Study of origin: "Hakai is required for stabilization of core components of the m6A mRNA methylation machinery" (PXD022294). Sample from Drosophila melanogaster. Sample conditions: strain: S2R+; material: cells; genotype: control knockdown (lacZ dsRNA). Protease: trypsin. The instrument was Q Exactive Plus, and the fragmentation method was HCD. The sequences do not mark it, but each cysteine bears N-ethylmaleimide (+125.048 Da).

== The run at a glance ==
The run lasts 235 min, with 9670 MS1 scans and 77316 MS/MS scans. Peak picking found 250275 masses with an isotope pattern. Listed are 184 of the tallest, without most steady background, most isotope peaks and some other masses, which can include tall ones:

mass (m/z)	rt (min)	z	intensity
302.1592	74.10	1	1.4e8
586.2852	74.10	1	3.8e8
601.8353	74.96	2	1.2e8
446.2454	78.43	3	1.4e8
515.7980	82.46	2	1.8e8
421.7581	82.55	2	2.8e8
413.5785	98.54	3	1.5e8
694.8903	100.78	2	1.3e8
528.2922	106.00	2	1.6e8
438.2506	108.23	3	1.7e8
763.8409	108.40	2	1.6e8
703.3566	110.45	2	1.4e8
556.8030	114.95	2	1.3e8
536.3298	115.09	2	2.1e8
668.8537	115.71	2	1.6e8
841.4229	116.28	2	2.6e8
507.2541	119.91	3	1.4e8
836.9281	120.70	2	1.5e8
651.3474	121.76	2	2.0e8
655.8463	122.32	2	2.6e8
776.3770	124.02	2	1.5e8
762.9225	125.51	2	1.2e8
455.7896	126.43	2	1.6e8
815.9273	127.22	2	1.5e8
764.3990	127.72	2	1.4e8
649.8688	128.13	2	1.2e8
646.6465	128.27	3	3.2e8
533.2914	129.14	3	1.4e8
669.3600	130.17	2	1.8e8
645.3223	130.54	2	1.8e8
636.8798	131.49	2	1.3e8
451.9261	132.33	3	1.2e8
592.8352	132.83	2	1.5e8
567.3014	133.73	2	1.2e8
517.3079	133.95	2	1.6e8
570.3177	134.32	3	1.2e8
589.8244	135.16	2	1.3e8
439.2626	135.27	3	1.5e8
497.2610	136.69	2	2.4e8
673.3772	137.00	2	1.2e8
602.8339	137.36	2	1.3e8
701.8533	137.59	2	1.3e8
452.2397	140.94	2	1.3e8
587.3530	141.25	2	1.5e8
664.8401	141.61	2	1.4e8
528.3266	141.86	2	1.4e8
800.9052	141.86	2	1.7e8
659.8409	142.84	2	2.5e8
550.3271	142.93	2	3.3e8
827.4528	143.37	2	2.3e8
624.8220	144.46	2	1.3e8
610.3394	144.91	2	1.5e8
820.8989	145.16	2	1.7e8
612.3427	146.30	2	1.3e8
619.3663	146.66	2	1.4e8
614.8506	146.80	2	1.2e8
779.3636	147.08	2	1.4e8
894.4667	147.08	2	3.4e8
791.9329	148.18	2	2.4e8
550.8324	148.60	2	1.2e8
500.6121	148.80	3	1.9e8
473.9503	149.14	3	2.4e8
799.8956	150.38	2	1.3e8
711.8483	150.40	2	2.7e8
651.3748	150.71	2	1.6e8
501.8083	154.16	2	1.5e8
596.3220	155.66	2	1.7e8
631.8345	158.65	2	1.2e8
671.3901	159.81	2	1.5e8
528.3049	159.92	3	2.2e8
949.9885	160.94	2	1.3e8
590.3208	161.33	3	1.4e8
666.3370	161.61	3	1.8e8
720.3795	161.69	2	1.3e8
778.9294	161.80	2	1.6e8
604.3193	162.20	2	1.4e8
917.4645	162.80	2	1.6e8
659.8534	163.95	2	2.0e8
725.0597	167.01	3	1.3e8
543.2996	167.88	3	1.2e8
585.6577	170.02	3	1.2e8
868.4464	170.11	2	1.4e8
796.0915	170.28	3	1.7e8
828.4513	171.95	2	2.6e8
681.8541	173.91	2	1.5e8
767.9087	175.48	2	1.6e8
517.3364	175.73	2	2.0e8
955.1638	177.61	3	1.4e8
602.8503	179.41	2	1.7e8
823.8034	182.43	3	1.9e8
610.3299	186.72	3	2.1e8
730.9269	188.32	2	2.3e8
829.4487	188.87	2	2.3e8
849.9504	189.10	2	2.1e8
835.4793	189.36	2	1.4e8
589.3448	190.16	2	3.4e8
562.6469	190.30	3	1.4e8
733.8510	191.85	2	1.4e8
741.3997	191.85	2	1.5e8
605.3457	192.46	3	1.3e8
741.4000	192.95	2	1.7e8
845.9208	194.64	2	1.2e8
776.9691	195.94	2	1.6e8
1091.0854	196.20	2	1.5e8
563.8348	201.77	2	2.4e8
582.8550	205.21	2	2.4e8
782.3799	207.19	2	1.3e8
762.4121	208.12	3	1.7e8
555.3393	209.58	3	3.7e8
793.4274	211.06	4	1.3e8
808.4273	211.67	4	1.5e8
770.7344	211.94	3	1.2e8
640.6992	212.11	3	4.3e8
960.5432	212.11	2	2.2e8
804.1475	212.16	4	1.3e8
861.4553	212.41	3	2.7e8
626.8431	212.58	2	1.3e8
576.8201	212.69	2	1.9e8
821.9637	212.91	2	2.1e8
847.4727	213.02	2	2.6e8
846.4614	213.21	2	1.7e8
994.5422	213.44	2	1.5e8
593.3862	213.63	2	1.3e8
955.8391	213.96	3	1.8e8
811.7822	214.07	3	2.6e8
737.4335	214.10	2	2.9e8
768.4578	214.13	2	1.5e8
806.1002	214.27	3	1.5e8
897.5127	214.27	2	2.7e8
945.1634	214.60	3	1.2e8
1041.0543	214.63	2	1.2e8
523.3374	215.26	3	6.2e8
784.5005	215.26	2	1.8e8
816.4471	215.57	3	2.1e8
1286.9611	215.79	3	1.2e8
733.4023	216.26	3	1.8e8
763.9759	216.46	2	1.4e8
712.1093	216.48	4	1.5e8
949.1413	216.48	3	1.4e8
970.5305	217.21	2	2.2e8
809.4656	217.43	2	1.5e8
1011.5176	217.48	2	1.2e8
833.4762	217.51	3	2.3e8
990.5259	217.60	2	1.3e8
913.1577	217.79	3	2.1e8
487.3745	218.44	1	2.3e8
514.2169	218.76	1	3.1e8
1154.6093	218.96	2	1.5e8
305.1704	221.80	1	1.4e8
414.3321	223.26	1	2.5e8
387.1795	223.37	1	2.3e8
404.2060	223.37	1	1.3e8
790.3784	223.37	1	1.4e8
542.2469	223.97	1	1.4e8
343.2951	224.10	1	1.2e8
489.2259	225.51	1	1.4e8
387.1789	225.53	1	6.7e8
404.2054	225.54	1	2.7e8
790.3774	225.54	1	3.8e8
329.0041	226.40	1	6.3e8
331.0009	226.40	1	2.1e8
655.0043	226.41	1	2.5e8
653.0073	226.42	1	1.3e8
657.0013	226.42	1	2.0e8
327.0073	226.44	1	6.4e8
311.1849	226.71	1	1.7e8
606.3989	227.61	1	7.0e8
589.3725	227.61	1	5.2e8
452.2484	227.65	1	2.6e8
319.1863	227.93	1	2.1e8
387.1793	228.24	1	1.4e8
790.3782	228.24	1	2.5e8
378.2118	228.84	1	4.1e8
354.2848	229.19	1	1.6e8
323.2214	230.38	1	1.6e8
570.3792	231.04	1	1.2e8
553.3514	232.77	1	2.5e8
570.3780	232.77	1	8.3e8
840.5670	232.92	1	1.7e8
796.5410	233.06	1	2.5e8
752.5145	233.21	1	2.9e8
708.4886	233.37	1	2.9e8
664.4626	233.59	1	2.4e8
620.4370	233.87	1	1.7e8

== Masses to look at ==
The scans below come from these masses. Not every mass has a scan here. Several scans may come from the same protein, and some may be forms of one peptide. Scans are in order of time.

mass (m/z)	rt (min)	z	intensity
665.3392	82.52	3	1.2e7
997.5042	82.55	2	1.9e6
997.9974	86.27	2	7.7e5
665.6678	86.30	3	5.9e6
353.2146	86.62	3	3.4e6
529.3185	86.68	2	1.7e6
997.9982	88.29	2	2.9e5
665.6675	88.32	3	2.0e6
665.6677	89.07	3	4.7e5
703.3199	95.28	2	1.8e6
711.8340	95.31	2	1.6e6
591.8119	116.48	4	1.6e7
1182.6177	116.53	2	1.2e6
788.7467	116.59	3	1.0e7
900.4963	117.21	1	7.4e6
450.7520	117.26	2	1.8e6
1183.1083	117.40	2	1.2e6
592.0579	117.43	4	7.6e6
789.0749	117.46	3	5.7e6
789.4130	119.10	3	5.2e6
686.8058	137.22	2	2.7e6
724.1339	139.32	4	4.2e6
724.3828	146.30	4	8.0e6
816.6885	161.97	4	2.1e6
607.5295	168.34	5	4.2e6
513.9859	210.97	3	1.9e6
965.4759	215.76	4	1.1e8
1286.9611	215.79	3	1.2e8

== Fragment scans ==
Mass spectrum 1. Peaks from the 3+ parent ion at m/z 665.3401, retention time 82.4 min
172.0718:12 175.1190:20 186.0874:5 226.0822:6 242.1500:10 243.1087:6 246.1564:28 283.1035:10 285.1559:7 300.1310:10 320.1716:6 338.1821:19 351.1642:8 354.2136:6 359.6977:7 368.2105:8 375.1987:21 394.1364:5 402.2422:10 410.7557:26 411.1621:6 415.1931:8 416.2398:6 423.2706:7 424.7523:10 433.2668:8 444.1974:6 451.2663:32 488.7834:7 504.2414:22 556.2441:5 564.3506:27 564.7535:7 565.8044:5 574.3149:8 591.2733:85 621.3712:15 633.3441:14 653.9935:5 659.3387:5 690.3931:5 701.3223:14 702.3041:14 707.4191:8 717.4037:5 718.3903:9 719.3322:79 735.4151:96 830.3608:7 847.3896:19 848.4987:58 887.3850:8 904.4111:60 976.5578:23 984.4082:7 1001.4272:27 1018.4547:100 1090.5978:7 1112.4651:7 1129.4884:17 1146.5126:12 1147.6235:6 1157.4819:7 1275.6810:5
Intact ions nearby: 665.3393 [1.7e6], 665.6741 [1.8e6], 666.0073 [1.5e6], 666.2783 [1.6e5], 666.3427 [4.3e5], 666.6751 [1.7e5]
Peak labels:
ion	m/z
y1 +R	175.1190
y2 +A	246.1564
y3 +E	375.1987
y4 +E	504.2414
y5 +S	591.2733
y6 +Q	719.3322
y7 +Q	847.3896
y8 +G	904.4111
y9 +N	1018.4547
y10 +Q	1146.5126
b3 +VTH	338.1821
b4 +L	451.2663
b5 +L	564.3506
b6 +G	621.3712
b7 +N	735.4151
b7++	368.2105
b8 +I	848.4987
b8++	424.7523
b9 +Q	976.5578
b9++	488.7834
b10 +N	1090.5978
b11 +G	1147.6235
b11++	574.3149
b12 +Q	1275.6810
y6-H2O	701.3223
y6-NH3	702.3041
y6-H2O++	351.1642
y7-NH3	830.3608
y7-H2O++	415.1931
y8-NH3	887.3850
y8-NH3++	444.1974
y9-NH3	1001.4272
y10-NH3	1129.4884
y10-H2O++	564.7535
b3-H2O	320.1716
b7-H2O	717.4037
b7-NH3	718.3903
b7-NH3++	359.6977
b8-NH3++	416.2398
b11-NH3++	565.8044
a4	423.2706
a7	707.4191
p-H2O+++	659.3387
internal GN	172.0718
internal GQ	186.0874
internal IQ	242.1500
internal QN	243.1087
internal LGN	285.1559
internal QNG	300.1310
Candidates, best first:
#1 VTHLLGNIQNGQQSEEAR (confidence 99%)
From: FI07923p (Karybeta3, Q9VN44)

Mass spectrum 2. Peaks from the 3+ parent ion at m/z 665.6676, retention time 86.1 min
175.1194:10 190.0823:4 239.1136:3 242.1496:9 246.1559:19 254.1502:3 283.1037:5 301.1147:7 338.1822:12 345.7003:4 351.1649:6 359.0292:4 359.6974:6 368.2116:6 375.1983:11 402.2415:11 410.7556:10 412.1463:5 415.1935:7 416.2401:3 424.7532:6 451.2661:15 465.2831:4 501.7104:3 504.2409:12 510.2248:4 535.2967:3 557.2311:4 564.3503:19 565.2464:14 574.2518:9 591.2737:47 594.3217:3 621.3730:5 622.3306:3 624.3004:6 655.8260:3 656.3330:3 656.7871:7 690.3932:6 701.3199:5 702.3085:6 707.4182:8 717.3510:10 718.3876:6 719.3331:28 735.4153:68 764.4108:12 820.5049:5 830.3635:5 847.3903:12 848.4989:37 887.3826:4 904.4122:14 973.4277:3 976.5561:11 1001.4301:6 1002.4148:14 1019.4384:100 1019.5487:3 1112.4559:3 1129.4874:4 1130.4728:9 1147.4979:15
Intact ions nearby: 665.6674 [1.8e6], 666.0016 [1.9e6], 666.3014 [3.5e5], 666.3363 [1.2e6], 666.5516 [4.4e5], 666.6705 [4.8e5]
Compared with scan 1, the neutral mass is about 0.98 Da heavier. Recurring here: scan 1's y1, y2, y3, y4, y5, y6, y7 and y8. Moved by the same mass: scan 1's y9 to 1019.4384, y10 to 1147.4979.
Peak labels:
ion	m/z
y1 +R	175.1194
y2 +A	246.1559
y3 +E	375.1983
y4 +E	504.2409
y5 +S	591.2737
y6 +Q	719.3331
y7 +Q	847.3903
y8 +G	904.4122
y9 +N(deam)	1019.4384
y9++	510.2248
y10 +Q	1147.4979
y10++	574.2518
b3 +VTH	338.1822
b4 +L	451.2661
b5 +L	564.3503
b6 +G	621.3730
b7 +N	735.4153
b7++	368.2116
b8 +I	848.4989
b8++	424.7532
b9 +Q	976.5561
y6-H2O	701.3199
y6-NH3	702.3085
y6-H2O++	351.1649
y7-NH3	830.3635
y7-H2O++	415.1935
y8-NH3	887.3826
y9-H2O	1001.4301
y9-NH3	1002.4148
y9-NH3++	501.7104
y10-H2O	1129.4874
y10-NH3	1130.4728
y10-H2O++	565.2464
b7-NH3	718.3876
b7-NH3++	359.6974
b8-NH3++	416.2401
a7	707.4182
a8	820.5049
internal TH	239.1136
internal IQ	242.1496
internal QN(deam)G	301.1147
internal THLL	465.2831
Candidates, best first:
#1 VTHLLGNIQN(deam)GQQSEEAR (confidence 99%)
From: FI07923p (Karybeta3, Q9VN44)

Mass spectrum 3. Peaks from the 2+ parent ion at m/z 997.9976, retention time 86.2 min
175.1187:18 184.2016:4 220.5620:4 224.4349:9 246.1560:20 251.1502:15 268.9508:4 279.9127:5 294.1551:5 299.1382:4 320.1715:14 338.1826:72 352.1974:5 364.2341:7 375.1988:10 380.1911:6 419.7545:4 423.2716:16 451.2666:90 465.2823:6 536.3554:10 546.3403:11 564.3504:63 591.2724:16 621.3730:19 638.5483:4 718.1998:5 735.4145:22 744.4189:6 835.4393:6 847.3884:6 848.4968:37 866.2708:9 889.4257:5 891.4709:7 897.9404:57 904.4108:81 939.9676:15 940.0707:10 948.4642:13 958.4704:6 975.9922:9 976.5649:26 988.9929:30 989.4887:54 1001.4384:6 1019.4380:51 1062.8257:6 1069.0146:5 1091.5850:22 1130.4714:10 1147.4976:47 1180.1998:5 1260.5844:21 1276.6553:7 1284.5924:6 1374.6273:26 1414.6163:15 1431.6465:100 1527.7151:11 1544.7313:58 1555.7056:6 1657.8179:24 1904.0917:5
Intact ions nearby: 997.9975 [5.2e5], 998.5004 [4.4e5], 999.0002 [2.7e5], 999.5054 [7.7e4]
Same neutral mass as scan 2, in a different charge state and at about the same time. Shared peaks include that scan's y1, y2, y3, y5, y7, y8, y9 and y10.
Peak labels:
ion	m/z
y1 +R	175.1187
y2 +A	246.1560
y3 +E	375.1988
y5 +SE	591.2724
y7 +QQ	847.3884
y8 +G	904.4108
y9 +N(deam)	1019.4380
y10 +Q	1147.4976
y11 +I	1260.5844
y12 +N	1374.6273
y13 +G	1431.6465
y14 +L	1544.7313
y15 +L	1657.8179
y16++ +H	897.9404
y17++ +T	948.4642
b3 +VTH	338.1826
b4 +L	451.2666
b5 +L	564.3504
b6 +G	621.3730
b7 +N	735.4145
b8 +I	848.4968
b9 +Q	976.5649
b10 +N(deam)	1091.5850
b12 +GQ	1276.6553
y10-NH3	1130.4714
y13-NH3	1414.6163
y14-NH3	1527.7151
y16-NH3++	889.4257
b3-H2O	320.1715
b5-H2O	546.3403
a4	423.2716
a5	536.3554
p-H2O++	988.9929
p-NH3++	989.4887
internal HL	251.1502
internal THL	352.1974
internal HLL	364.2341
internal THLL	465.2823
Candidates, best first:
#1 VTHLLGNIQN(deam)GQQSEEAR (confidence 99%)
From: FI07923p (Karybeta3, Q9VN44)

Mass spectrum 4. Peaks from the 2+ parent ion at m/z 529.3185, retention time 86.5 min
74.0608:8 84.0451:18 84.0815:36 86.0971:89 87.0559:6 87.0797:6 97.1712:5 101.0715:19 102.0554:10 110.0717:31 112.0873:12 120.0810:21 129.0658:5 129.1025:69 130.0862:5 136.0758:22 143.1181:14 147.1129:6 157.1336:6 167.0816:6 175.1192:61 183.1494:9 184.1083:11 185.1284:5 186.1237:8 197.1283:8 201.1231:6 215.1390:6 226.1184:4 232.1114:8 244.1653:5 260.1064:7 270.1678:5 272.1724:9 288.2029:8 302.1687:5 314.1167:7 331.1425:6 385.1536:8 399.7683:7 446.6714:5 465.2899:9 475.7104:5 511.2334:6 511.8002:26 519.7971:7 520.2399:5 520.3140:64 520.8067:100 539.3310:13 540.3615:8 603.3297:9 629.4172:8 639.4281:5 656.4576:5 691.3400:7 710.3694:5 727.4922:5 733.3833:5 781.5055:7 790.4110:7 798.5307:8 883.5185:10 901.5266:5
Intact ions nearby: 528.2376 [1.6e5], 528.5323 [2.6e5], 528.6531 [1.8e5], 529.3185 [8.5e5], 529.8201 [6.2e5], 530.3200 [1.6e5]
Peak labels:
ion	m/z
y1 +R	175.1192
y5	656.4576
y6 +A	727.4922
y7 +A	798.5307
y7++	399.7683
y8++ +M	465.2899
b2 +QM	260.1064
b3 +A	331.1425
b8	883.5185
y4-NH3	540.3615
y5-NH3	639.4281
y7-NH3	781.5055
b3-NH3	314.1167
b4-NH3	385.1536
a1	101.0715
a2	232.1114
p-H2O++	520.3140
p-NH3++	520.8067
Q-NH3 immonium	84.0451
L/I immonium	86.0971
R-NH3 immonium	112.0873
Candidates, best first:
#1 QMAAVLLRR (confidence 99%)
From: FI07923p (Karybeta3, Q9VN44)

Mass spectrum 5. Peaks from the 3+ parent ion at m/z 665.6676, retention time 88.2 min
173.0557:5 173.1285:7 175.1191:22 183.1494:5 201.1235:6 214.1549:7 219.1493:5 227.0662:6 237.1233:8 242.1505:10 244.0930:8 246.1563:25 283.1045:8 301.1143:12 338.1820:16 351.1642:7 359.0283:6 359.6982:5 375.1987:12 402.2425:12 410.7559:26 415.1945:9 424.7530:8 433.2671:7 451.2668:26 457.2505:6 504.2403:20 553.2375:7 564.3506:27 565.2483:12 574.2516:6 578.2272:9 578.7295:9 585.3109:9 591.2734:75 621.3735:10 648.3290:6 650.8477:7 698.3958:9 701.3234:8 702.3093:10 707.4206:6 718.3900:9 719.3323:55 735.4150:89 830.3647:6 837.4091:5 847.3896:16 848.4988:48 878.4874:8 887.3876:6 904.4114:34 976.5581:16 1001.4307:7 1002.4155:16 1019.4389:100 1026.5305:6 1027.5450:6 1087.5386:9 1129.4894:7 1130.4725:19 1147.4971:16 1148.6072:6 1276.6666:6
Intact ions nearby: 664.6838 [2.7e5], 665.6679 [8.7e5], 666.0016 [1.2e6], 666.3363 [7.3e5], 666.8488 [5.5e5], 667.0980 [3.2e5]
Same precursor as scan 2, but 2 min later. Recurring here: scan 2's y4, y5, y6, y7, y8, y9, y10 and y10++.
Peak labels:
ion	m/z
y1 +R	175.1191
y2 +A	246.1563
y3 +E	375.1987
y4 +E	504.2403
y5 +S	591.2734
y6 +Q	719.3323
y7 +Q	847.3896
y8 +G	904.4114
y9 +N(deam)	1019.4389
y10 +Q	1147.4971
y10++	574.2516
b2 +VT	201.1235
b3 +H	338.1820
b4 +L	451.2668
b5 +L	564.3506
b6 +G	621.3735
b7 +N	735.4150
b8 +I	848.4988
b8++	424.7530
b9 +Q	976.5581
b11 +N(deam)G	1148.6072
b12 +Q	1276.6666
y6-H2O	701.3234
y6-NH3	702.3093
y6-H2O++	351.1642
y7-NH3	830.3647
y7-H2O++	415.1945
y8-NH3	887.3876
y9-H2O	1001.4307
y9-NH3	1002.4155
y10-H2O	1129.4894
y10-NH3	1130.4725
y10-H2O++	565.2483
b7-NH3	718.3900
b7-NH3++	359.6982
a2	173.1285
a7	707.4206
internal N(deam)G	173.0557
internal IQ-CO	214.1549
internal IQ	242.1505
internal QN(deam)	244.0930
internal QN(deam)G	301.1143
Candidates, best first:
#1 VTHLLGNIQN(deam)GQQSEEAR (confidence 99%)
From: FI07923p (Karybeta3, Q9VN44)

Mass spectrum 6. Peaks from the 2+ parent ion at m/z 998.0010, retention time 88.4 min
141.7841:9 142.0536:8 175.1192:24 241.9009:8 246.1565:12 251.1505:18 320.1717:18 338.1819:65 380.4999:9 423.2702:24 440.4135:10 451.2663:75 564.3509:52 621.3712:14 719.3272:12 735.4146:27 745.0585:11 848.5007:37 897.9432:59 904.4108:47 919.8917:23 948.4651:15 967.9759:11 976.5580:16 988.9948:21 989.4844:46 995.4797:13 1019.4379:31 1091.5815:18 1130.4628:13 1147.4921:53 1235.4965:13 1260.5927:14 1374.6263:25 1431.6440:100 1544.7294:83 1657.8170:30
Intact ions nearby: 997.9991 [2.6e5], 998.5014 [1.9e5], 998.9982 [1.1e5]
The same neutral mass as scan 2, in a different charge state, but 2 min later. Recurring here: that scan's b8, b9, y1, y2, y6, y8, y9 and y10.
Peak labels:
ion	m/z
y1 +R	175.1192
y2 +A	246.1565
y6	719.3272
y8 +GQ	904.4108
y9 +N(deam)	1019.4379
y10 +Q	1147.4921
y11 +I	1260.5927
y12 +N	1374.6263
y13 +G	1431.6440
y14 +L	1544.7294
y15 +L	1657.8170
y16++ +H	897.9432
y17++ +T	948.4651
b3 +VTH	338.1819
b4 +L	451.2663
b5 +L	564.3509
b6 +G	621.3712
b7 +N	735.4146
b8 +I	848.5007
b9 +Q	976.5580
b10 +N(deam)	1091.5815
y10-NH3	1130.4628
b3-H2O	320.1717
a4	423.2702
p-H2O++	988.9948
p-NH3++	989.4844
internal HL	251.1505
Candidates, best first:
#1 VTHLLGNIQN(deam)GQQSEEAR (confidence 99%)
From: FI07923p (Karybeta3, Q9VN44)

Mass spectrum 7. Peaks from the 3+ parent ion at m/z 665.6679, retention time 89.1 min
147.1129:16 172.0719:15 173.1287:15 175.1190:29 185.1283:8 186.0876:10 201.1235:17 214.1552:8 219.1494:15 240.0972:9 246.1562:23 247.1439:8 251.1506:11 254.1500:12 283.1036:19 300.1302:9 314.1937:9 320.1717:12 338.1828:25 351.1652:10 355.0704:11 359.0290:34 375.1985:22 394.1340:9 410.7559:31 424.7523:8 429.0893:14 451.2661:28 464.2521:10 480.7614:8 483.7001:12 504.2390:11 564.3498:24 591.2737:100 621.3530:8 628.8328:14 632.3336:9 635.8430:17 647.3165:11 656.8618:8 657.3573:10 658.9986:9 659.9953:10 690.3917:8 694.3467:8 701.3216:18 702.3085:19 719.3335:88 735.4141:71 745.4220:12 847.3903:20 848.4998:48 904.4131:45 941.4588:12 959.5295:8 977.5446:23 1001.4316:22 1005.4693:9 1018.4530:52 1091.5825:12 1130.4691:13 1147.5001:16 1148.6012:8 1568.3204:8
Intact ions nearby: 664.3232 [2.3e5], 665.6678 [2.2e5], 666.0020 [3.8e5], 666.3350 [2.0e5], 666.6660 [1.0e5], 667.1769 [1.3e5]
Same precursor as scan 2, but 3 min later. A modification may sit on another residue here, which would move the fragments between the two sites. Shared peaks include scan 2's y2, y3, y4, y5, y6, y7, y8 and y10.
Peak labels:
ion	m/z
y1 +R	175.1190
y2 +A	246.1562
y3 +E	375.1985
y4 +E	504.2390
y5 +S	591.2737
y6 +Q	719.3335
y7 +Q	847.3903
y8 +G	904.4131
y9 +N	1018.4530
y10 +Q(deam)	1147.5001
b2 +VT	201.1235
b3 +H	338.1828
b4 +L	451.2661
b5 +L	564.3498
b7 +GN	735.4141
b8 +I	848.4998
b8++	424.7523
b9 +Q(deam)	977.5446
b10 +N	1091.5825
b11 +G	1148.6012
y6-H2O	701.3216
y6-NH3	702.3085
y6-H2O++	351.1652
y9-NH3	1001.4316
y10-NH3	1130.4691
b3-H2O	320.1717
b9-H2O	959.5295
b9-NH3++	480.7614
b13-NH3++	694.3467
a2	173.1287
p-NH3+++	659.9953
internal GN	172.0719
internal GQ	186.0876
internal HL	251.1506
internal NGQ	300.1302
Candidates, best first:
#1 VTHLLGNIQ(deam)NGQQSEEAR (confidence 98%)
From: FI07923p (Karybeta3, Q9VN44)

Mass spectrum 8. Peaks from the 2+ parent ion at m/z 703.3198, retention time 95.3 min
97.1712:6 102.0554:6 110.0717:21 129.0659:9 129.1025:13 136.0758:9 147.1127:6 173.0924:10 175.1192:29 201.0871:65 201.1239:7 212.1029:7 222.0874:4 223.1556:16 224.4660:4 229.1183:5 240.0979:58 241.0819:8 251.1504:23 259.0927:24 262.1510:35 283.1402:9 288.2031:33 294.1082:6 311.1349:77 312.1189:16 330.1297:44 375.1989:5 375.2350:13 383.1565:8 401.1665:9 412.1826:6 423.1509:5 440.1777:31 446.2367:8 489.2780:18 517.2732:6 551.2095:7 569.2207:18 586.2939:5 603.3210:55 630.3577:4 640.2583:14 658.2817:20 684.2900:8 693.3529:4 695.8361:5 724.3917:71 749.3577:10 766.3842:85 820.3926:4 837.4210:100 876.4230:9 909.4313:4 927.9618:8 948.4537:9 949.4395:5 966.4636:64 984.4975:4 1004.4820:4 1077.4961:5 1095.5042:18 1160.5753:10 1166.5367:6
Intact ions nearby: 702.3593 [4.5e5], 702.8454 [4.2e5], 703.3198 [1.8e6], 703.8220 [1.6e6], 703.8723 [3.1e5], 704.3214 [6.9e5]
Peak labels:
ion	m/z
y1 +R	175.1192
y2 +S	262.1510
y3 +L	375.2350
y4 +N	489.2780
y5 +N	603.3210
y6 +Y	766.3842
y7 +A	837.4210
y8 +E	966.4636
y9 +E	1095.5042
y10 +A	1166.5367
b2 +(pyro)-QQ	240.0979
b3 +A	311.1349
b4 +E	440.1777
b5 +E	569.2207
b6 +A	640.2583
y5-NH3	586.2939
y6-NH3	749.3577
y7-NH3	820.3926
y8-H2O	948.4537
y8-NH3	949.4395
y9-H2O	1077.4961
b2-H2O	222.0874
b3-NH3	294.1082
b4-NH3	423.1509
b5-H2O	551.2095
a2	212.1029
a3	283.1402
a4	412.1826
internal AE-CO	173.0924
internal AE	201.0871
internal LS	201.1239
internal EE-H2O	241.0819
internal EE	259.0927
internal AEE-H2O	312.1189
internal AEE	330.1297
internal AEEA	401.1665
E immonium	102.0554
Y immonium	136.0758
Candidates, best first:
#1 (pyro)-QQAEEAYNNLSR (confidence 99%)
From: FI07923p (Karybeta3, Q9VN44)

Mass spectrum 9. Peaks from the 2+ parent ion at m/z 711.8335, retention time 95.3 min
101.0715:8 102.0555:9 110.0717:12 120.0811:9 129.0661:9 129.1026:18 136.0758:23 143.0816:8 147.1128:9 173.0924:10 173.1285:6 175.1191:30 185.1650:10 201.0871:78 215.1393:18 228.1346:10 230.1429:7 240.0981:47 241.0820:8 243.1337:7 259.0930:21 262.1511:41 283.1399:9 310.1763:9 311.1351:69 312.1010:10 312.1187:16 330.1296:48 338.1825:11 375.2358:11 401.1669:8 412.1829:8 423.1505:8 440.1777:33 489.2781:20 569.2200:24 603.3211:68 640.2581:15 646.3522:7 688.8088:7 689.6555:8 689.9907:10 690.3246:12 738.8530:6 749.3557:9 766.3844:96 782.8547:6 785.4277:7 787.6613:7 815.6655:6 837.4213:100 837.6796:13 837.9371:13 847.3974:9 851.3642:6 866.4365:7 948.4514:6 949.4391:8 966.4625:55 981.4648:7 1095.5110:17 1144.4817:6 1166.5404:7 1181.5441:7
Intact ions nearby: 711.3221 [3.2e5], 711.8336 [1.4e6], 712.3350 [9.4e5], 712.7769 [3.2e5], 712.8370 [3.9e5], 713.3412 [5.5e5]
Relative to scan 8, this peptide measures about 17.03 Da heavier. Recurring here: scan 8's y3, y4, y5, y6, y7, y8, y9 and y10.
Peak labels:
ion	m/z
y1 +R	175.1191
y2 +S	262.1511
y3 +L	375.2358
y4 +N	489.2781
y5 +N	603.3211
y6 +Y	766.3844
y7 +A	837.4213
y8 +E	966.4625
y9 +E	1095.5110
y10 +A	1166.5404
y6-NH3	749.3557
y8-H2O	948.4514
y8-NH3	949.4391
b2-NH3	240.0981
b3-NH3	311.1351
b4-NH3	440.1777
b5-NH3	569.2200
b6-NH3	640.2581
b10-NH3	1144.4817
a1	101.0715
internal AE-CO	173.0924
internal AE	201.0871
internal NL	228.1346
internal EE-H2O	241.0820
internal EE	259.0930
internal AEE-H2O	312.1187
internal AEE	330.1296
internal AEEA	401.1669
E immonium	102.0555
Y immonium	136.0758
Candidates, best first:
#1 QQAEEAYNNLSR (confidence 99%)
From: FI07923p (Karybeta3, Q9VN44)
Likely also present: ELAEDGYSGVEVR, 2+, precursor 712.34. Ions: b2 243.1337, y6 646.3522, y8 866.4365, y9 981.4648, y11 1181.5441

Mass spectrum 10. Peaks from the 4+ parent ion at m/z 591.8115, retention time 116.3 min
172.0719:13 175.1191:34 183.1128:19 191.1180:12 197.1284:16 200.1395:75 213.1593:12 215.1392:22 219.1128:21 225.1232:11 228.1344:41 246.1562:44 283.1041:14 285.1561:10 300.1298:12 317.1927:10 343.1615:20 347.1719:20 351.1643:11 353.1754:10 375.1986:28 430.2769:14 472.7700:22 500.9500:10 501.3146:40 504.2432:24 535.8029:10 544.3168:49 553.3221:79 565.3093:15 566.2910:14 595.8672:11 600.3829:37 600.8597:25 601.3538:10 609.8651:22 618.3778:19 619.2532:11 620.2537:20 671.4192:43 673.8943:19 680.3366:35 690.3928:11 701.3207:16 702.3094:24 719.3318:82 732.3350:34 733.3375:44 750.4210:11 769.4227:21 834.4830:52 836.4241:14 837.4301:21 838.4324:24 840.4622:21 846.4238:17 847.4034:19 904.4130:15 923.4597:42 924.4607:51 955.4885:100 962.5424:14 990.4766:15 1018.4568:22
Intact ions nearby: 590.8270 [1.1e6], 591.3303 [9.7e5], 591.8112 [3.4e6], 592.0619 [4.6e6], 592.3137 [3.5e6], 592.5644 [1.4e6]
Relative to scan 1, this peptide measures about 370.22 Da heavier. The peaks in common include scan 1's y1, y2, y3, y4, y6, y8 and y9. Moved by the same mass, divided by the ion's charge: that scan's b7++ to 553.3221 (b10++ here), b8++ to 609.8651 (b11++ here), b9++ to 673.8943 (b12++ here).
Peak labels:
ion	m/z
y1 +R	175.1191
y2 +A	246.1562
y3 +E	375.1986
y4 +E	504.2432
y6 +QS	719.3318
y8 +GQ	904.4130
y9 +N	1018.4568
b10++	553.3221
b11++ +I	609.8651
b12++ +Q	673.8943
y6-H2O	701.3207
y6-NH3	702.3094
y6-H2O++	351.1643
b2-H2O	225.1232
b6-H2O	690.3928
b10-H2O++	544.3168
b11-H2O++	600.8597
b11-NH3++	601.3538
b14-H2O++	750.4210
a2	215.1392
internal LGN	285.1561
internal QNG	300.1298
Candidates, best first:
#1 ELKVTHLLGNIQNGQQSEEAR (confidence 99%)
From: FI07923p (Karybeta3, Q9VN44)

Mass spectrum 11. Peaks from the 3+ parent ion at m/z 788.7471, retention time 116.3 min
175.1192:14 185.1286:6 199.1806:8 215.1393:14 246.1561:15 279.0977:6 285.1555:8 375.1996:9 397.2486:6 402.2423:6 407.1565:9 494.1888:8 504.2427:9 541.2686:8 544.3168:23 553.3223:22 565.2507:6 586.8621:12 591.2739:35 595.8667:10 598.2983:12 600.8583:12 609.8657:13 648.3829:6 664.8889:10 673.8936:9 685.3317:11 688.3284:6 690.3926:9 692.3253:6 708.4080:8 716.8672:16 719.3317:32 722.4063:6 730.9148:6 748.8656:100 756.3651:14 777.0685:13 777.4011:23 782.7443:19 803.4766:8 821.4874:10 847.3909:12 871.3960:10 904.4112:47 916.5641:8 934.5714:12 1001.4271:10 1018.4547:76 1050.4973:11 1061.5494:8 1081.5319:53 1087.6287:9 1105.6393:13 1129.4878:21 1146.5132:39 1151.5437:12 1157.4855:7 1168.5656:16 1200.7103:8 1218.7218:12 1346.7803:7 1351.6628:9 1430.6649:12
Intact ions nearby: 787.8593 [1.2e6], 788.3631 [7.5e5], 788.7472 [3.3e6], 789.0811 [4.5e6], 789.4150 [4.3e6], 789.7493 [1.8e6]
Same neutral mass as scan 10, in a different charge state and at about the same time. Shared peaks include that scan's b12++, y1, y2, y3, y4, y6, y8 and y9.
Peak labels:
ion	m/z
y1 +R	175.1192
y2 +A	246.1561
y3 +E	375.1996
y4 +E	504.2427
y5 +S	591.2739
y6 +Q	719.3317
y7 +Q	847.3909
y8 +G	904.4112
y9 +N	1018.4547
y10 +Q	1146.5132
y13 +GNI	1430.6649
y19++	1061.5494
b6	708.4080
b7 +L	821.4874
b8 +L	934.5714
b10 +GN	1105.6393
b10++	553.3223
b11 +I	1218.7218
b11++	609.8657
b12 +Q	1346.7803
b12++	673.8936
b13++ +N	730.9148
y9-NH3	1001.4271
y10-NH3	1129.4878
y10-NH3++	565.2507
b6-H2O	690.3926
b7-H2O	803.4766
b7-H2O++	402.2423
b8-H2O	916.5641
b10-H2O	1087.6287
b10-H2O++	544.3168
b11-H2O	1200.7103
b11-H2O++	600.8583
b12-H2O++	664.8889
b13-NH3++	722.4063
a2	215.1393
p-H2O+++	782.7443
internal LGN	285.1555
Candidates, best first:
#1 ELKVTHLLGNIQNGQQSEEAR (confidence 99%)
From: FI07923p (Karybeta3, Q9VN44)

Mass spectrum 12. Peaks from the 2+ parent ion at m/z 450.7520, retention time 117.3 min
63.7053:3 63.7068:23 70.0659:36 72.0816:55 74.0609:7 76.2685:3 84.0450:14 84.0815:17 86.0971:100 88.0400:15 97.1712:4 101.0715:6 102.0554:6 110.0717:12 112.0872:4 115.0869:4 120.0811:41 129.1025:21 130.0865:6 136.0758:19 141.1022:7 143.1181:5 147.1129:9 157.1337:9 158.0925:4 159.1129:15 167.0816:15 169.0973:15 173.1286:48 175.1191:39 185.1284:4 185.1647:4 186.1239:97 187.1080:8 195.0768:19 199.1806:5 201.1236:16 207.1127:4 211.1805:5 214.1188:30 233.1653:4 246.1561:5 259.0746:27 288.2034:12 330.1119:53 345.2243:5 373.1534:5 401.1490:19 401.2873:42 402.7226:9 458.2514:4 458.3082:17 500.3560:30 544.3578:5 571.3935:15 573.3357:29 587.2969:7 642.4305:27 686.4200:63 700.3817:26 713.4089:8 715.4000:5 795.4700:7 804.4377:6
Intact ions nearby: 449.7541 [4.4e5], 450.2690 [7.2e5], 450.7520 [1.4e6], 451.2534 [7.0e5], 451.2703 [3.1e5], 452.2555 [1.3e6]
Peak labels:
ion	m/z
y1 +R	175.1191
y2 +L	288.2034
y3 +L	401.2873
y4 +V	500.3560
y5 +A	571.3935
y6 +A	642.4305
b2 +(pyro)-QM(ox)	259.0746
b3 +A	330.1119
b4 +A	401.1490
y1-NH3	158.0925
b2-CH4SO	195.0768
a1	84.0450
a4	373.1534
V immonium	72.0816
L/I immonium	86.0971
Q immonium	101.0715
R-NH3 immonium	112.0872
Candidates, best first:
#1 (pyro)-QM(ox)AAVLLR (confidence 99%)
From: FI07923p (Karybeta3, Q9VN44)
Likely also present: NVIDLVAR, 2+, precursor 450.27. Ions: b2 214.1188, y2 246.1561, y3 345.2243, y4 458.3082, y5 573.3357, y6 686.4200

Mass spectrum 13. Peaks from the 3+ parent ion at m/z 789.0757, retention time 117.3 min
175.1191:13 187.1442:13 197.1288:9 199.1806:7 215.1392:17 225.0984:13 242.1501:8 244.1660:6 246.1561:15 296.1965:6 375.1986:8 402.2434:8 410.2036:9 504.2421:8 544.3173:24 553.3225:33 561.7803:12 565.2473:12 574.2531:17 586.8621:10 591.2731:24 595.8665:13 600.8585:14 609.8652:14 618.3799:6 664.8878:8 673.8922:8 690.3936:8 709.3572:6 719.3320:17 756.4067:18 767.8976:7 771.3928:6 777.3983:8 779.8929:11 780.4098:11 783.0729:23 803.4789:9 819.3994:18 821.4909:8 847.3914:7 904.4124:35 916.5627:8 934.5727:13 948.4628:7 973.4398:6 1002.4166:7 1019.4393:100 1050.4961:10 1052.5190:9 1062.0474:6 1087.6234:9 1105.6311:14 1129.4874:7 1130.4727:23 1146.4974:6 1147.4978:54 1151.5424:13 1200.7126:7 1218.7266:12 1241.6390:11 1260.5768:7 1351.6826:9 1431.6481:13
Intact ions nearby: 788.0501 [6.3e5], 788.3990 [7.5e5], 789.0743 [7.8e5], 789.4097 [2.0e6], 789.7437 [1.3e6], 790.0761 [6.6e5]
Against scan 11, this peptide measures about 0.99 Da heavier. Shared peaks include that scan's y1, y2, y3, y4, y5, y6, y7 and y8. Moved by the same mass, divided by the ion's charge: that scan's y9 to 1019.4393, y10 to 1147.4978, y13 to 1431.6481, y19++ to 1062.0474.
Peak labels:
ion	m/z
y1 +R	175.1191
y2 +A	246.1561
y3 +E	375.1986
y4 +E	504.2421
y5 +S	591.2731
y6 +Q	719.3320
y7 +Q	847.3914
y8 +G	904.4124
y9 +N(deam)	1019.4393
y10 +Q	1147.4978
y10++	574.2531
y11 +I	1260.5768
y13 +GN	1431.6481
y17++	948.4628
y19++ +KV	1062.0474
b7	821.4909
b8 +L	934.5727
b10 +GN	1105.6311
b10++	553.3225
b11 +I	1218.7266
b11++	609.8652
b12++ +Q	673.8922
y9-NH3	1002.4166
y10-H2O	1129.4874
y10-NH3	1130.4727
y10-H2O++	565.2473
b6-H2O	690.3936
b7-H2O	803.4789
b7-H2O++	402.2434
b8-H2O	916.5627
b10-H2O	1087.6234
b10-H2O++	544.3173
b11-H2O	1200.7126
b11-H2O++	600.8585
b12-H2O++	664.8878
a2	215.1392
p-H2O+++	783.0729
internal IQ	242.1501
Candidates, best first:
#1 ELKVTHLLGNIQN(deam)GQQSEEAR (confidence 99%)
From: FI07923p (Karybeta3, Q9VN44)

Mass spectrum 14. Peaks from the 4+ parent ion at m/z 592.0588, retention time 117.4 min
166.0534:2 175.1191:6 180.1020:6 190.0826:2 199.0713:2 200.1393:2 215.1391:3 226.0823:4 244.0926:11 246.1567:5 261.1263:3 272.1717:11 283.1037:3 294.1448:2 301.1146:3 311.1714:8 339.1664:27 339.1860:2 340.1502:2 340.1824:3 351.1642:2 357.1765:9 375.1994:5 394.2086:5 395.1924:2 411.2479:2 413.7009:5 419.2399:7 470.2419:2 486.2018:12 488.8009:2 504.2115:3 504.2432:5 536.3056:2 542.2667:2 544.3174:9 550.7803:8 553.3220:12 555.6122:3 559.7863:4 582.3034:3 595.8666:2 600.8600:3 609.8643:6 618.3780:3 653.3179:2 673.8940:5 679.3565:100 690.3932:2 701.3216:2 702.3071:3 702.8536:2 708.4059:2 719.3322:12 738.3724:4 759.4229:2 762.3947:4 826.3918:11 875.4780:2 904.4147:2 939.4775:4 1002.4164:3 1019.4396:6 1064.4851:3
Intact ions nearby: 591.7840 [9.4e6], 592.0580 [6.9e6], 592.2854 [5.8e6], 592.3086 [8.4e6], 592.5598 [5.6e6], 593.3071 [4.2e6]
Same neutral mass as scan 13, at another charge and at about the same time. Shared peaks include that scan's b12++, y1, y2, y3, y4, y6, y8 and y9.
Peak labels:
ion	m/z
y1 +R	175.1191
y2 +A	246.1567
y3 +E	375.1994
y4 +E	504.2432
y6 +QS	719.3322
y8 +GQ	904.4147
y9 +N(deam)	1019.4396
b6	708.4059
b7++ +L	411.2479
b10++ +LGN	553.3220
b11++ +I	609.8643
b12++ +Q	673.8940
y6-H2O	701.3216
y6-NH3	702.3071
y6-H2O++	351.1642
y9-NH3	1002.4164
b6-H2O	690.3932
b10-H2O++	544.3174
b11-H2O++	600.8600
a2	215.1391
internal QN(deam)G	301.1146
internal IQN(deam)	357.1765
Candidates, best first:
#1 ELKVTHLLGNIQN(deam)GQQSEEAR (confidence 90%)
#2 ELKVTHLLGNIQNGQ(deam)QSEEAR (confidence 5%)
Positional isomers that this scan does not fully resolve.
From: FI07923p (Karybeta3, Q9VN44)

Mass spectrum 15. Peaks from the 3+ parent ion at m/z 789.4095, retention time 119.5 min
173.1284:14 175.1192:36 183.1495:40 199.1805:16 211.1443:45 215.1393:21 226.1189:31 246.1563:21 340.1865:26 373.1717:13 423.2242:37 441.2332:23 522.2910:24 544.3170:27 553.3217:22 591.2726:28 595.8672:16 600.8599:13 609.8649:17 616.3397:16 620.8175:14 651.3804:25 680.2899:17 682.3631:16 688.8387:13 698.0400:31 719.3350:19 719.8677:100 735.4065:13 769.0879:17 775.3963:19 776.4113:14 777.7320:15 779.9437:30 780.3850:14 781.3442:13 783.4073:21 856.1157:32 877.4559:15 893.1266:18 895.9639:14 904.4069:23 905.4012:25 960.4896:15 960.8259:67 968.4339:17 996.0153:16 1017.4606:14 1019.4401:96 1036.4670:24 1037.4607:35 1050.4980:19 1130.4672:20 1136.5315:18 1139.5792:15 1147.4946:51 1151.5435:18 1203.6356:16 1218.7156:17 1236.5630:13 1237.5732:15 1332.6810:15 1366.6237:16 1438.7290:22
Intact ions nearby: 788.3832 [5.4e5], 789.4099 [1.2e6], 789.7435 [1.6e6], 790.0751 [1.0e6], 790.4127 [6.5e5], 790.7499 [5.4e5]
Peak labels:
ion	m/z
y1 +R	175.1192
y2 +A	246.1563
y5 +SEE	591.2726
y6 +Q	719.3350
y8 +GQ	904.4069
y9 +N(deam)	1019.4401
y10 +Q	1147.4946
b10++	553.3217
b11 +I	1218.7156
b11++	609.8649
b18++	996.0153
y10-NH3	1130.4672
b10-H2O++	544.3170
b11-H2O++	600.8599
a2	215.1393
p-NH3+++	783.4073
Candidates, best first:
#1 ELKVTHLLGNIQN(deam)GQQSEEAR picked at isotope +1 (confidence 60%)
From: FI07923p (Karybeta3, Q9VN44), if the peptide is right

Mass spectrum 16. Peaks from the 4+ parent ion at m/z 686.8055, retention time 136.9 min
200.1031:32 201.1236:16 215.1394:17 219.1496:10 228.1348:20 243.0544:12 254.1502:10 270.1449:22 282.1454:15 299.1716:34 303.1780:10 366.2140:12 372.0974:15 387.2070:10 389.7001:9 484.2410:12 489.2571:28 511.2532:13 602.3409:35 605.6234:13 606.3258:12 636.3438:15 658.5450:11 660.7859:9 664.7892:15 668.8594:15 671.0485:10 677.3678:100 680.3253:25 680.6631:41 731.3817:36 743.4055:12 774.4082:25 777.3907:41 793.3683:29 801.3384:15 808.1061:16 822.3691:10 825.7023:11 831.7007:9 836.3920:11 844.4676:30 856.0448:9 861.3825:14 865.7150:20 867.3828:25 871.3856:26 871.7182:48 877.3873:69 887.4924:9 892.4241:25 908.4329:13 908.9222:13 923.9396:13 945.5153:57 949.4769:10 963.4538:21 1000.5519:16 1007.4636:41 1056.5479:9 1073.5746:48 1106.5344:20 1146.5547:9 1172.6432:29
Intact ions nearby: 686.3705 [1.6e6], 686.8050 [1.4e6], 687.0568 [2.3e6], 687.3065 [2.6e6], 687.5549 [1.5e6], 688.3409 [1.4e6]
Peak labels: no ion series assigned
Candidates, best first: no confident match

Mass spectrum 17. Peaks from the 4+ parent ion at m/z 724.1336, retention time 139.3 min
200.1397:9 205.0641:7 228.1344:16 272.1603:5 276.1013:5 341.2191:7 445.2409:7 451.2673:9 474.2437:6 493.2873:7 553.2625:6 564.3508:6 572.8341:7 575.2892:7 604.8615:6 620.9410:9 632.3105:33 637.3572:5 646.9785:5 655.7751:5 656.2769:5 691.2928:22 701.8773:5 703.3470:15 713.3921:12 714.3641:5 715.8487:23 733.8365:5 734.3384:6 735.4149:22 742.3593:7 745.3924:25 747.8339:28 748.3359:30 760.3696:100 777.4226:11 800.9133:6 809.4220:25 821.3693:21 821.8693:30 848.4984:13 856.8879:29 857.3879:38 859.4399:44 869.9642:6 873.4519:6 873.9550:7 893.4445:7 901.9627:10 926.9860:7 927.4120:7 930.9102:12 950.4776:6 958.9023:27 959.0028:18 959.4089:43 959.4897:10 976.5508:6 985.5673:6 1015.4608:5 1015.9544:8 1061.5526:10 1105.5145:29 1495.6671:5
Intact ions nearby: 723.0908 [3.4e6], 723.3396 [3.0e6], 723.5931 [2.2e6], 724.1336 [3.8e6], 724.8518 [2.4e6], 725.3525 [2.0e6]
Peak labels:
ion	m/z
y10++	572.8341
y11++ +E	637.3572
y12++ +E	701.8773
y13++ +S	745.3924
y14++ +Q	809.4220
y15++ +Q	873.4519
y16++ +G	901.9627
b4	451.2673
b5 +L	564.3508
b7 +GN	735.4149
b8 +I	848.4984
b9 +Q	976.5508
y13-CH4SO++	713.3921
y14-CH4SO++	777.4226
y14-NH3++	800.9133
y16-CH4SO++	869.9642
y16-NH3++	893.4445
y17-NH3++	950.4776
y15++ isotope	873.9550
Candidates, best first:
#1 VTHLLGNIQNGQQSEEARQM(ox)AAVLLR picked at isotope +1 (confidence 80%)
#2 VTHLLGNIQN(deam)GQQSEEARQM(ox)AAVLLR (confidence 10%)
A deamidated peptide is hard to tell from a heavier isotope of the unmodified one.
From: FI07923p (Karybeta3, Q9VN44)

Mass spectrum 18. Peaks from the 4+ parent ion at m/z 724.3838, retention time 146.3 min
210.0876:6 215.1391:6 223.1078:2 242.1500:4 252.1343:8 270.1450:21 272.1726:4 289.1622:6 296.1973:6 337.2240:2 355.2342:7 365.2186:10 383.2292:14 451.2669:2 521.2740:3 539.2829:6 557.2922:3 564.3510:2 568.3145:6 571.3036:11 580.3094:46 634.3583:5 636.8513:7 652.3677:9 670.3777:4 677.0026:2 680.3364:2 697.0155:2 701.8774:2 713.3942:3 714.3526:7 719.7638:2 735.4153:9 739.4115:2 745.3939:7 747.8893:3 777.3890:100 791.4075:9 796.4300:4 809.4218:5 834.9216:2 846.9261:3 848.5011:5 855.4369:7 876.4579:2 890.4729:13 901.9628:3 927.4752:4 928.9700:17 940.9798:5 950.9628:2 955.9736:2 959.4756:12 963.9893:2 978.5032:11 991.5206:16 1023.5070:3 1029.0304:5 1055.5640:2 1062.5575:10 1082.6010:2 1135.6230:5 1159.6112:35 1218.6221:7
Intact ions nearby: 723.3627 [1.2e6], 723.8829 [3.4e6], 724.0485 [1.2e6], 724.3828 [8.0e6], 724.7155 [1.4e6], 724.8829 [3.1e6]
Peak labels:
ion	m/z
y12++	701.8774
y13++ +S	745.3939
y14++ +Q	809.4218
y16++ +GQ	901.9628
y17++ +N(deam)	959.4756
y18++ +Q	1023.5070
y21+++ +GNI	777.3890
b4	451.2669
b5 +L	564.3510
b7 +GN	735.4153
b8 +I	848.5011
y13-CH4SO++	713.3942
y17-CH4SO++	927.4752
y17-NH3++	950.9628
internal AAV	242.1500
internal AAVL	355.2342
Candidates, best first:
#1 VTHLLGNIQN(deam)GQQSEEARQM(ox)AAVLLR picked at isotope +1 (confidence 85%)
From: FI07923p (Karybeta3, Q9VN44)

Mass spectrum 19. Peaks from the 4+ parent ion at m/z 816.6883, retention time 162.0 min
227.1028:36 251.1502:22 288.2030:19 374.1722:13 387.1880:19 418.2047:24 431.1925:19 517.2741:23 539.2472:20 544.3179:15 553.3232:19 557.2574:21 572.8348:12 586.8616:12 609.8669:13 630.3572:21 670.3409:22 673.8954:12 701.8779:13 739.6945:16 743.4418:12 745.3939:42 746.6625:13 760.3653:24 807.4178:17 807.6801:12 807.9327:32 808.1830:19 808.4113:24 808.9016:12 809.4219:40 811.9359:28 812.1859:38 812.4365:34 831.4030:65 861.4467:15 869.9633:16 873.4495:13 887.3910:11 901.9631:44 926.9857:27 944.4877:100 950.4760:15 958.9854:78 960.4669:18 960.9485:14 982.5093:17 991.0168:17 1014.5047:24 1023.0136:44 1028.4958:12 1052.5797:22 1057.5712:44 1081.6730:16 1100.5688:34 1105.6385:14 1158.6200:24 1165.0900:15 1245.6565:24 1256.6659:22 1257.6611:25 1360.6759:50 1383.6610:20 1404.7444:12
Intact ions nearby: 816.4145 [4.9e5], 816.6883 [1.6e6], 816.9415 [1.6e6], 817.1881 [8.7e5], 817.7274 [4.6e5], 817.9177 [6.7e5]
Peak labels:
ion	m/z
y2 +LR	288.2030
y10++	572.8348
y12++ +EE	701.8779
y13++ +S	745.3939
y14++ +Q	809.4219
y15++ +Q	873.4495
y16++ +G	901.9631
y17++ +N	958.9854
y18++ +Q	1023.0136
y21++ +GNI	1165.0900
b10	1105.6385
b10++	553.3232
b11++ +I	609.8669
b12++ +Q	673.8954
y16-CH4SO++	869.9633
y17-CH4SO++	926.9857
y17-NH3++	950.4760
y18-CH4SO++	991.0168
y18-NH3++	1014.5047
b10-H2O++	544.3179
p-H2O++++	811.9359
p-NH3++++	812.1859
p-NH3++++ isotope	812.4365
Candidates, best first:
#1 ELKVTHLLGNIQNGQQSEEARQM(ox)AAVLLR picked at isotope +1 (confidence 90%)
From: FI07923p (Karybeta3, Q9VN44)

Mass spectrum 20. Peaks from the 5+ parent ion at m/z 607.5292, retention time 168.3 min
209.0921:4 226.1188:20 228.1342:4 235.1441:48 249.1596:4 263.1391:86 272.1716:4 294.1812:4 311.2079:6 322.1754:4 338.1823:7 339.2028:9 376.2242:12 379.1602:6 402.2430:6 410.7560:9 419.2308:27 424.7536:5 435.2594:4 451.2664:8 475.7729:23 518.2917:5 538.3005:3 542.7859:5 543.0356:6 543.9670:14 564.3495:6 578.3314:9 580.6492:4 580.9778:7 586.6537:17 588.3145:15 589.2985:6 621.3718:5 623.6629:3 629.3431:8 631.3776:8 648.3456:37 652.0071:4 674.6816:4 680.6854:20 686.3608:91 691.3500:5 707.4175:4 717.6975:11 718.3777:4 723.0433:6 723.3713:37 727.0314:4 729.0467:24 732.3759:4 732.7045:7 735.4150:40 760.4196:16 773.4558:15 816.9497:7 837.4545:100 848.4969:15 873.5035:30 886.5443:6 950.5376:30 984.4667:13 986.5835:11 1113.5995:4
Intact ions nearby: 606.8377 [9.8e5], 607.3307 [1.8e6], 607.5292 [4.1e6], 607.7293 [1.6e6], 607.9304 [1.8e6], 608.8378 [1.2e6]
Peak labels:
ion	m/z
y14+++	543.9670
y15+++ +Q	586.6537
y16+++ +Q	629.3431
y17+++ +G	648.3456
y18+++ +N	686.3608
y19+++ +Q	729.0467
b3 +VTH	338.1823
b4 +L	451.2664
b5 +L	564.3495
b6 +G	621.3718
b7 +N	735.4150
b8 +I	848.4969
b8++	424.7536
a7	707.4175
Candidates, best first:
#1 VTHLLGNIQNGQQSEEARQMAAVLLRR picked at isotope +1 (confidence 75%)
#2 VTHLLGNIQN(deam)GQQSEEARQMAAVLLRR (confidence 10%)
A deamidated peptide is hard to tell from a heavier isotope of the unmodified one.
From: FI07923p (Karybeta3, Q9VN44)

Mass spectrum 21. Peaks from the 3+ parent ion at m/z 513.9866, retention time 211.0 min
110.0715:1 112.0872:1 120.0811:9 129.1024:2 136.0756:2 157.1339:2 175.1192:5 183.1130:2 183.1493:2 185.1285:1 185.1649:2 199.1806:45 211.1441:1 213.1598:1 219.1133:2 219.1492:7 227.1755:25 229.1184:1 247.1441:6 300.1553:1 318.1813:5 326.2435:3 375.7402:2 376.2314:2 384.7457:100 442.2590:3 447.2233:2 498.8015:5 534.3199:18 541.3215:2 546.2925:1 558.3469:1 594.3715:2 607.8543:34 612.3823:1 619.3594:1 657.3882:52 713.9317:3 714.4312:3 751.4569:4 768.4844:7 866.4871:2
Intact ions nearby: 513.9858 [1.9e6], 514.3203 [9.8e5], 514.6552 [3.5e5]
Peak labels:
ion	m/z
y1 +R	175.1192
y5	558.3469
y7 +PL	768.4844
y7++	384.7457
y8++ +D	442.2590
y9++ +L	498.8015
y10++ +A	534.3199
y11++ +F	607.8543
y12++ +V	657.3882
y13++ +I	713.9317
b2 +LI	227.1755
b3 +V	326.2435
y5-NH3	541.3215
y7-NH3	751.4569
y7-NH3++	376.2314
y8-NH3	866.4871
a2	199.1806
internal AL-CO	157.1339
internal PL-CO	183.1493
internal AL	185.1285
internal IV-CO	185.1649
internal PL	211.1441
internal IV	213.1598
internal FA	219.1133
internal VF-CO	219.1492
internal LD	229.1184
internal VF	247.1441
internal ALD	300.1553
internal VFA	318.1813
internal FALD	447.2233
internal PLGLGR	594.3715
R-NH3 immonium	112.0872
F immonium	120.0811
y13++ isotope	714.4312
Candidates, best first:
#1 LIVFALDPLGLGRR (confidence 90%)
From: Seipin (Seipin, Q9V3X4)

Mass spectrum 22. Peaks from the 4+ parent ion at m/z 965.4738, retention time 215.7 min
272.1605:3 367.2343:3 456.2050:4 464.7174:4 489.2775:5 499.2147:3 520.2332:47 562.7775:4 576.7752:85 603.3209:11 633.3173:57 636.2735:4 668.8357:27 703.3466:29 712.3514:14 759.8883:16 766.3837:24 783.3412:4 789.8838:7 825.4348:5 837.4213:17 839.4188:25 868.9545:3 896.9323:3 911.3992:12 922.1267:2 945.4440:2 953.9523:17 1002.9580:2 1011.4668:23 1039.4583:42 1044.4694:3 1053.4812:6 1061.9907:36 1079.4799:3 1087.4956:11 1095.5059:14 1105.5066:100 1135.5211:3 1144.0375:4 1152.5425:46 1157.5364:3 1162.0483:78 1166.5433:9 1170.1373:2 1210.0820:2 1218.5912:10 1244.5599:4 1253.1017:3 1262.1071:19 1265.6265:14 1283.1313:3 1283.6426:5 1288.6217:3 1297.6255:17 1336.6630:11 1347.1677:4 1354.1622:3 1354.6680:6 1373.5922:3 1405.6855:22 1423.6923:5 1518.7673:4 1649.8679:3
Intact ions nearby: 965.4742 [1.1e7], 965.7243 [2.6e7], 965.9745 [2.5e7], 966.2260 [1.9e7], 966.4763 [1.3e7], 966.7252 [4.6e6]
Relative to scan 9, the neutral mass is about 2436.21 Da heavier. The peaks in common include scan 9's y4, y5, y6, y7, y9 and y10.
Peak labels:
ion	m/z
y4	489.2775
y5 +N	603.3209
y6 +Y	766.3837
y7 +A	837.4213
y9 +EE	1095.5059
y10 +A	1166.5433
y13++ +RQQ	789.8838
y14++ +V	839.4188
y15++ +D	896.9323
y16++ +N	953.9523
y17++ +D	1011.4668
y18++ +T	1061.9907
y19++ +S	1105.5066
y20++ +L	1162.0483
y21++ +L	1218.5912
y22++ +S	1262.1071
y23++ +A	1297.6255
y24++ +L	1354.1622
b5	499.2147
b6 +H	636.2735
b7 +F	783.3412
b8 +Q	911.3992
b8++	456.2050
b9 +Q	1039.4583
b9++	520.2332
b10 +L	1152.5425
b10++	576.7752
b11 +L	1265.6265
b11++	633.3173
b12 +A	1336.6630
b12++	668.8357
b13 +S	1423.6923
b13++	712.3514
b15 +LL	1649.8679
b15++	825.4348
b16++ +S	868.9545
b23++	1283.1313
b24++ +Q	1347.1677
b25+++ +A	922.1267
y16-NH3++	945.4440
y17-NH3++	1002.9580
y18-NH3++	1053.4812
y22-H2O++	1253.1017
y23-H2O++	1288.6217
b10-NH3	1135.5211
b13-H2O	1405.6855
b13-H2O++	703.3466
b14-H2O	1518.7673
b14-H2O++	759.8883
internal LAS	272.1605
b23++ isotope	1283.6426
y24++ isotope	1354.6680
Candidates, best first:
#1 (ac)-AADQAHFQQLLASLLSTDNDVRQQAEEAYNNLSR (confidence 99%)
From: FI07923p (Karybeta3, Q9VN44)

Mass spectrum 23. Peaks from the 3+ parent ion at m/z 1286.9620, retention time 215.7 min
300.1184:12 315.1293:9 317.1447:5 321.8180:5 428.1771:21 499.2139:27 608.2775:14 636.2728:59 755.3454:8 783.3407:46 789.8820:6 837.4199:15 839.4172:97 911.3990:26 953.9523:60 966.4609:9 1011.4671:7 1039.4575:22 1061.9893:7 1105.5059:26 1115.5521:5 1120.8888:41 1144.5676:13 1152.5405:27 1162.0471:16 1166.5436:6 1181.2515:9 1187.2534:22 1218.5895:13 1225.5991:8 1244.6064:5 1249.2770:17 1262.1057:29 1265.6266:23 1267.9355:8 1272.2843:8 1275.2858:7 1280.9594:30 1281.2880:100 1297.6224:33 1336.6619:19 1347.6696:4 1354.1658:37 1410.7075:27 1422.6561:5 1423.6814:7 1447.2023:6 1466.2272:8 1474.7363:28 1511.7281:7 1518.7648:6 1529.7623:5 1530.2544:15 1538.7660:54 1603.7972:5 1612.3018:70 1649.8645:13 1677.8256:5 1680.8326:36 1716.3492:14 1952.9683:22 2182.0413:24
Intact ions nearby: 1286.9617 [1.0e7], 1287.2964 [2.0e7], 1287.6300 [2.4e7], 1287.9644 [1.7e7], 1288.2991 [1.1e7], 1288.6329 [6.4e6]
The same neutral mass as scan 22, at another charge and at about the same time. Recurring here: scan 22's y17++, y18++, y19++, y20++, y21++, y22++, y23++ and y24++.
Peak labels:
ion	m/z
y7	837.4199
y8 +E	966.4609
y10 +AE	1166.5436
y12 +QQ	1422.6561
y13++ +R	789.8820
y14 +V	1677.8256
y14++	839.4172
y16++ +ND	953.9523
y17++ +D	1011.4671
y18++ +T	1061.9893
y19++ +S	1105.5059
y20++ +L	1162.0471
y21++ +L	1218.5895
y22++ +S	1262.1057
y23++ +A	1297.6224
y24++ +L	1354.1658
y25++ +L	1410.7075
y26++ +Q	1474.7363
y27++ +Q	1538.7660
y28++ +F	1612.3018
y29++ +H	1680.8326
y30++ +A	1716.3492
y31+++ +Q	1187.2534
y32+++ +D	1225.5991
y33+++ +A	1249.2770
b3 +(ac)-AAD	300.1184
b4 +Q	428.1771
b5 +A	499.2139
b6 +H	636.2728
b7 +F	783.3407
b8 +Q	911.3990
b9 +Q	1039.4575
b10 +L	1152.5405
b11 +L	1265.6266
b12 +A	1336.6619
b13 +S	1423.6814
b15 +LL	1649.8645
b18 +STD	1952.9683
b20 +ND	2182.0413
b26++	1447.2023
b27++ +E	1511.7281
y26-NH3++	1466.2272
y27-H2O++	1529.7623
y27-NH3++	1530.2544
y28-NH3++	1603.7972
b14-H2O	1518.7648
a6	608.2775
a7	755.3454
p-H2O+++	1280.9594
p-NH3+++	1281.2880
internal ADQ	315.1293
Candidates, best first:
#1 (ac)-AADQAHFQQLLASLLSTDNDVRQQAEEAYNNLSR (confidence 99%)
From: FI07923p (Karybeta3, Q9VN44)

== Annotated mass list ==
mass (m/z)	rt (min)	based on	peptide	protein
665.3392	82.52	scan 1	VTHLLGNIQNGQQSEEAR	Karybeta3
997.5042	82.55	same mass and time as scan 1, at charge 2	VTHLLGNIQNGQQSEEAR	Karybeta3
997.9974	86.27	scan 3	VTHLLGNIQN(deam)GQQSEEAR	Karybeta3
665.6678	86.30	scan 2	VTHLLGNIQN(deam)GQQSEEAR	Karybeta3
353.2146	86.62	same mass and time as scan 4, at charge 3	QMAAVLLRR	Karybeta3
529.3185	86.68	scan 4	QMAAVLLRR	Karybeta3
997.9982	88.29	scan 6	VTHLLGNIQN(deam)GQQSEEAR	Karybeta3
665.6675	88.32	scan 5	VTHLLGNIQN(deam)GQQSEEAR	Karybeta3
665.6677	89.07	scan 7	VTHLLGNIQ(deam)NGQQSEEAR	Karybeta3
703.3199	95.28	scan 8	(pyro)-QQAEEAYNNLSR	Karybeta3
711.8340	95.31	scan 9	QQAEEAYNNLSR	Karybeta3
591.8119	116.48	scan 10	ELKVTHLLGNIQNGQQSEEAR	Karybeta3
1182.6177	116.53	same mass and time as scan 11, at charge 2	ELKVTHLLGNIQNGQQSEEAR	Karybeta3
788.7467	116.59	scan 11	ELKVTHLLGNIQNGQQSEEAR	Karybeta3
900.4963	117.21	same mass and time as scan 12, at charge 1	(pyro)-QM(ox)AAVLLR	Karybeta3
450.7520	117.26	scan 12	(pyro)-QM(ox)AAVLLR	Karybeta3
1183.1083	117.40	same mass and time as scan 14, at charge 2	ELKVTHLLGNIQN(deam)GQQSEEAR (site uncertain)	Karybeta3
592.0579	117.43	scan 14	ELKVTHLLGNIQN(deam)GQQSEEAR (site uncertain)	Karybeta3
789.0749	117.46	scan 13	ELKVTHLLGNIQN(deam)GQQSEEAR	Karybeta3
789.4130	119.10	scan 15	ELKVTHLLGNIQN(deam)GQQSEEAR picked at isotope +1 (uncertain)	Karybeta3, if the peptide is right
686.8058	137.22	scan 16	unlabelled	-
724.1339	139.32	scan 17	VTHLLGNIQNGQQSEEARQM(ox)AAVLLR picked at isotope +1 (uncertain)	Karybeta3
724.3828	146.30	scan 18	VTHLLGNIQN(deam)GQQSEEARQM(ox)AAVLLR picked at isotope +1	Karybeta3
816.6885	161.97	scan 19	ELKVTHLLGNIQNGQQSEEARQM(ox)AAVLLR picked at isotope +1	Karybeta3
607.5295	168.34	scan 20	VTHLLGNIQNGQQSEEARQMAAVLLRR picked at isotope +1 (uncertain)	Karybeta3
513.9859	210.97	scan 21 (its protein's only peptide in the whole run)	LIVFALDPLGLGRR	Seipin (rests on one peptide)
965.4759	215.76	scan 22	(ac)-AADQAHFQQLLASLLSTDNDVRQQAEEAYNNLSR	Karybeta3
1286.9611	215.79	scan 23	(ac)-AADQAHFQQLLASLLSTDNDVRQQAEEAYNNLSR	Karybeta3

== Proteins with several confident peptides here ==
- Scans 1, 2, 3, 4, 5, 6, 7, 8, 9, 10, 11, 12, 13, 14, 17, 18, 19, 20, 22 and 23: 9 peptides of FI07923p (Karybeta3, Q9VN44). These scans cover residues 2-65 of its 1105 residues. Scan 15 may belong here too.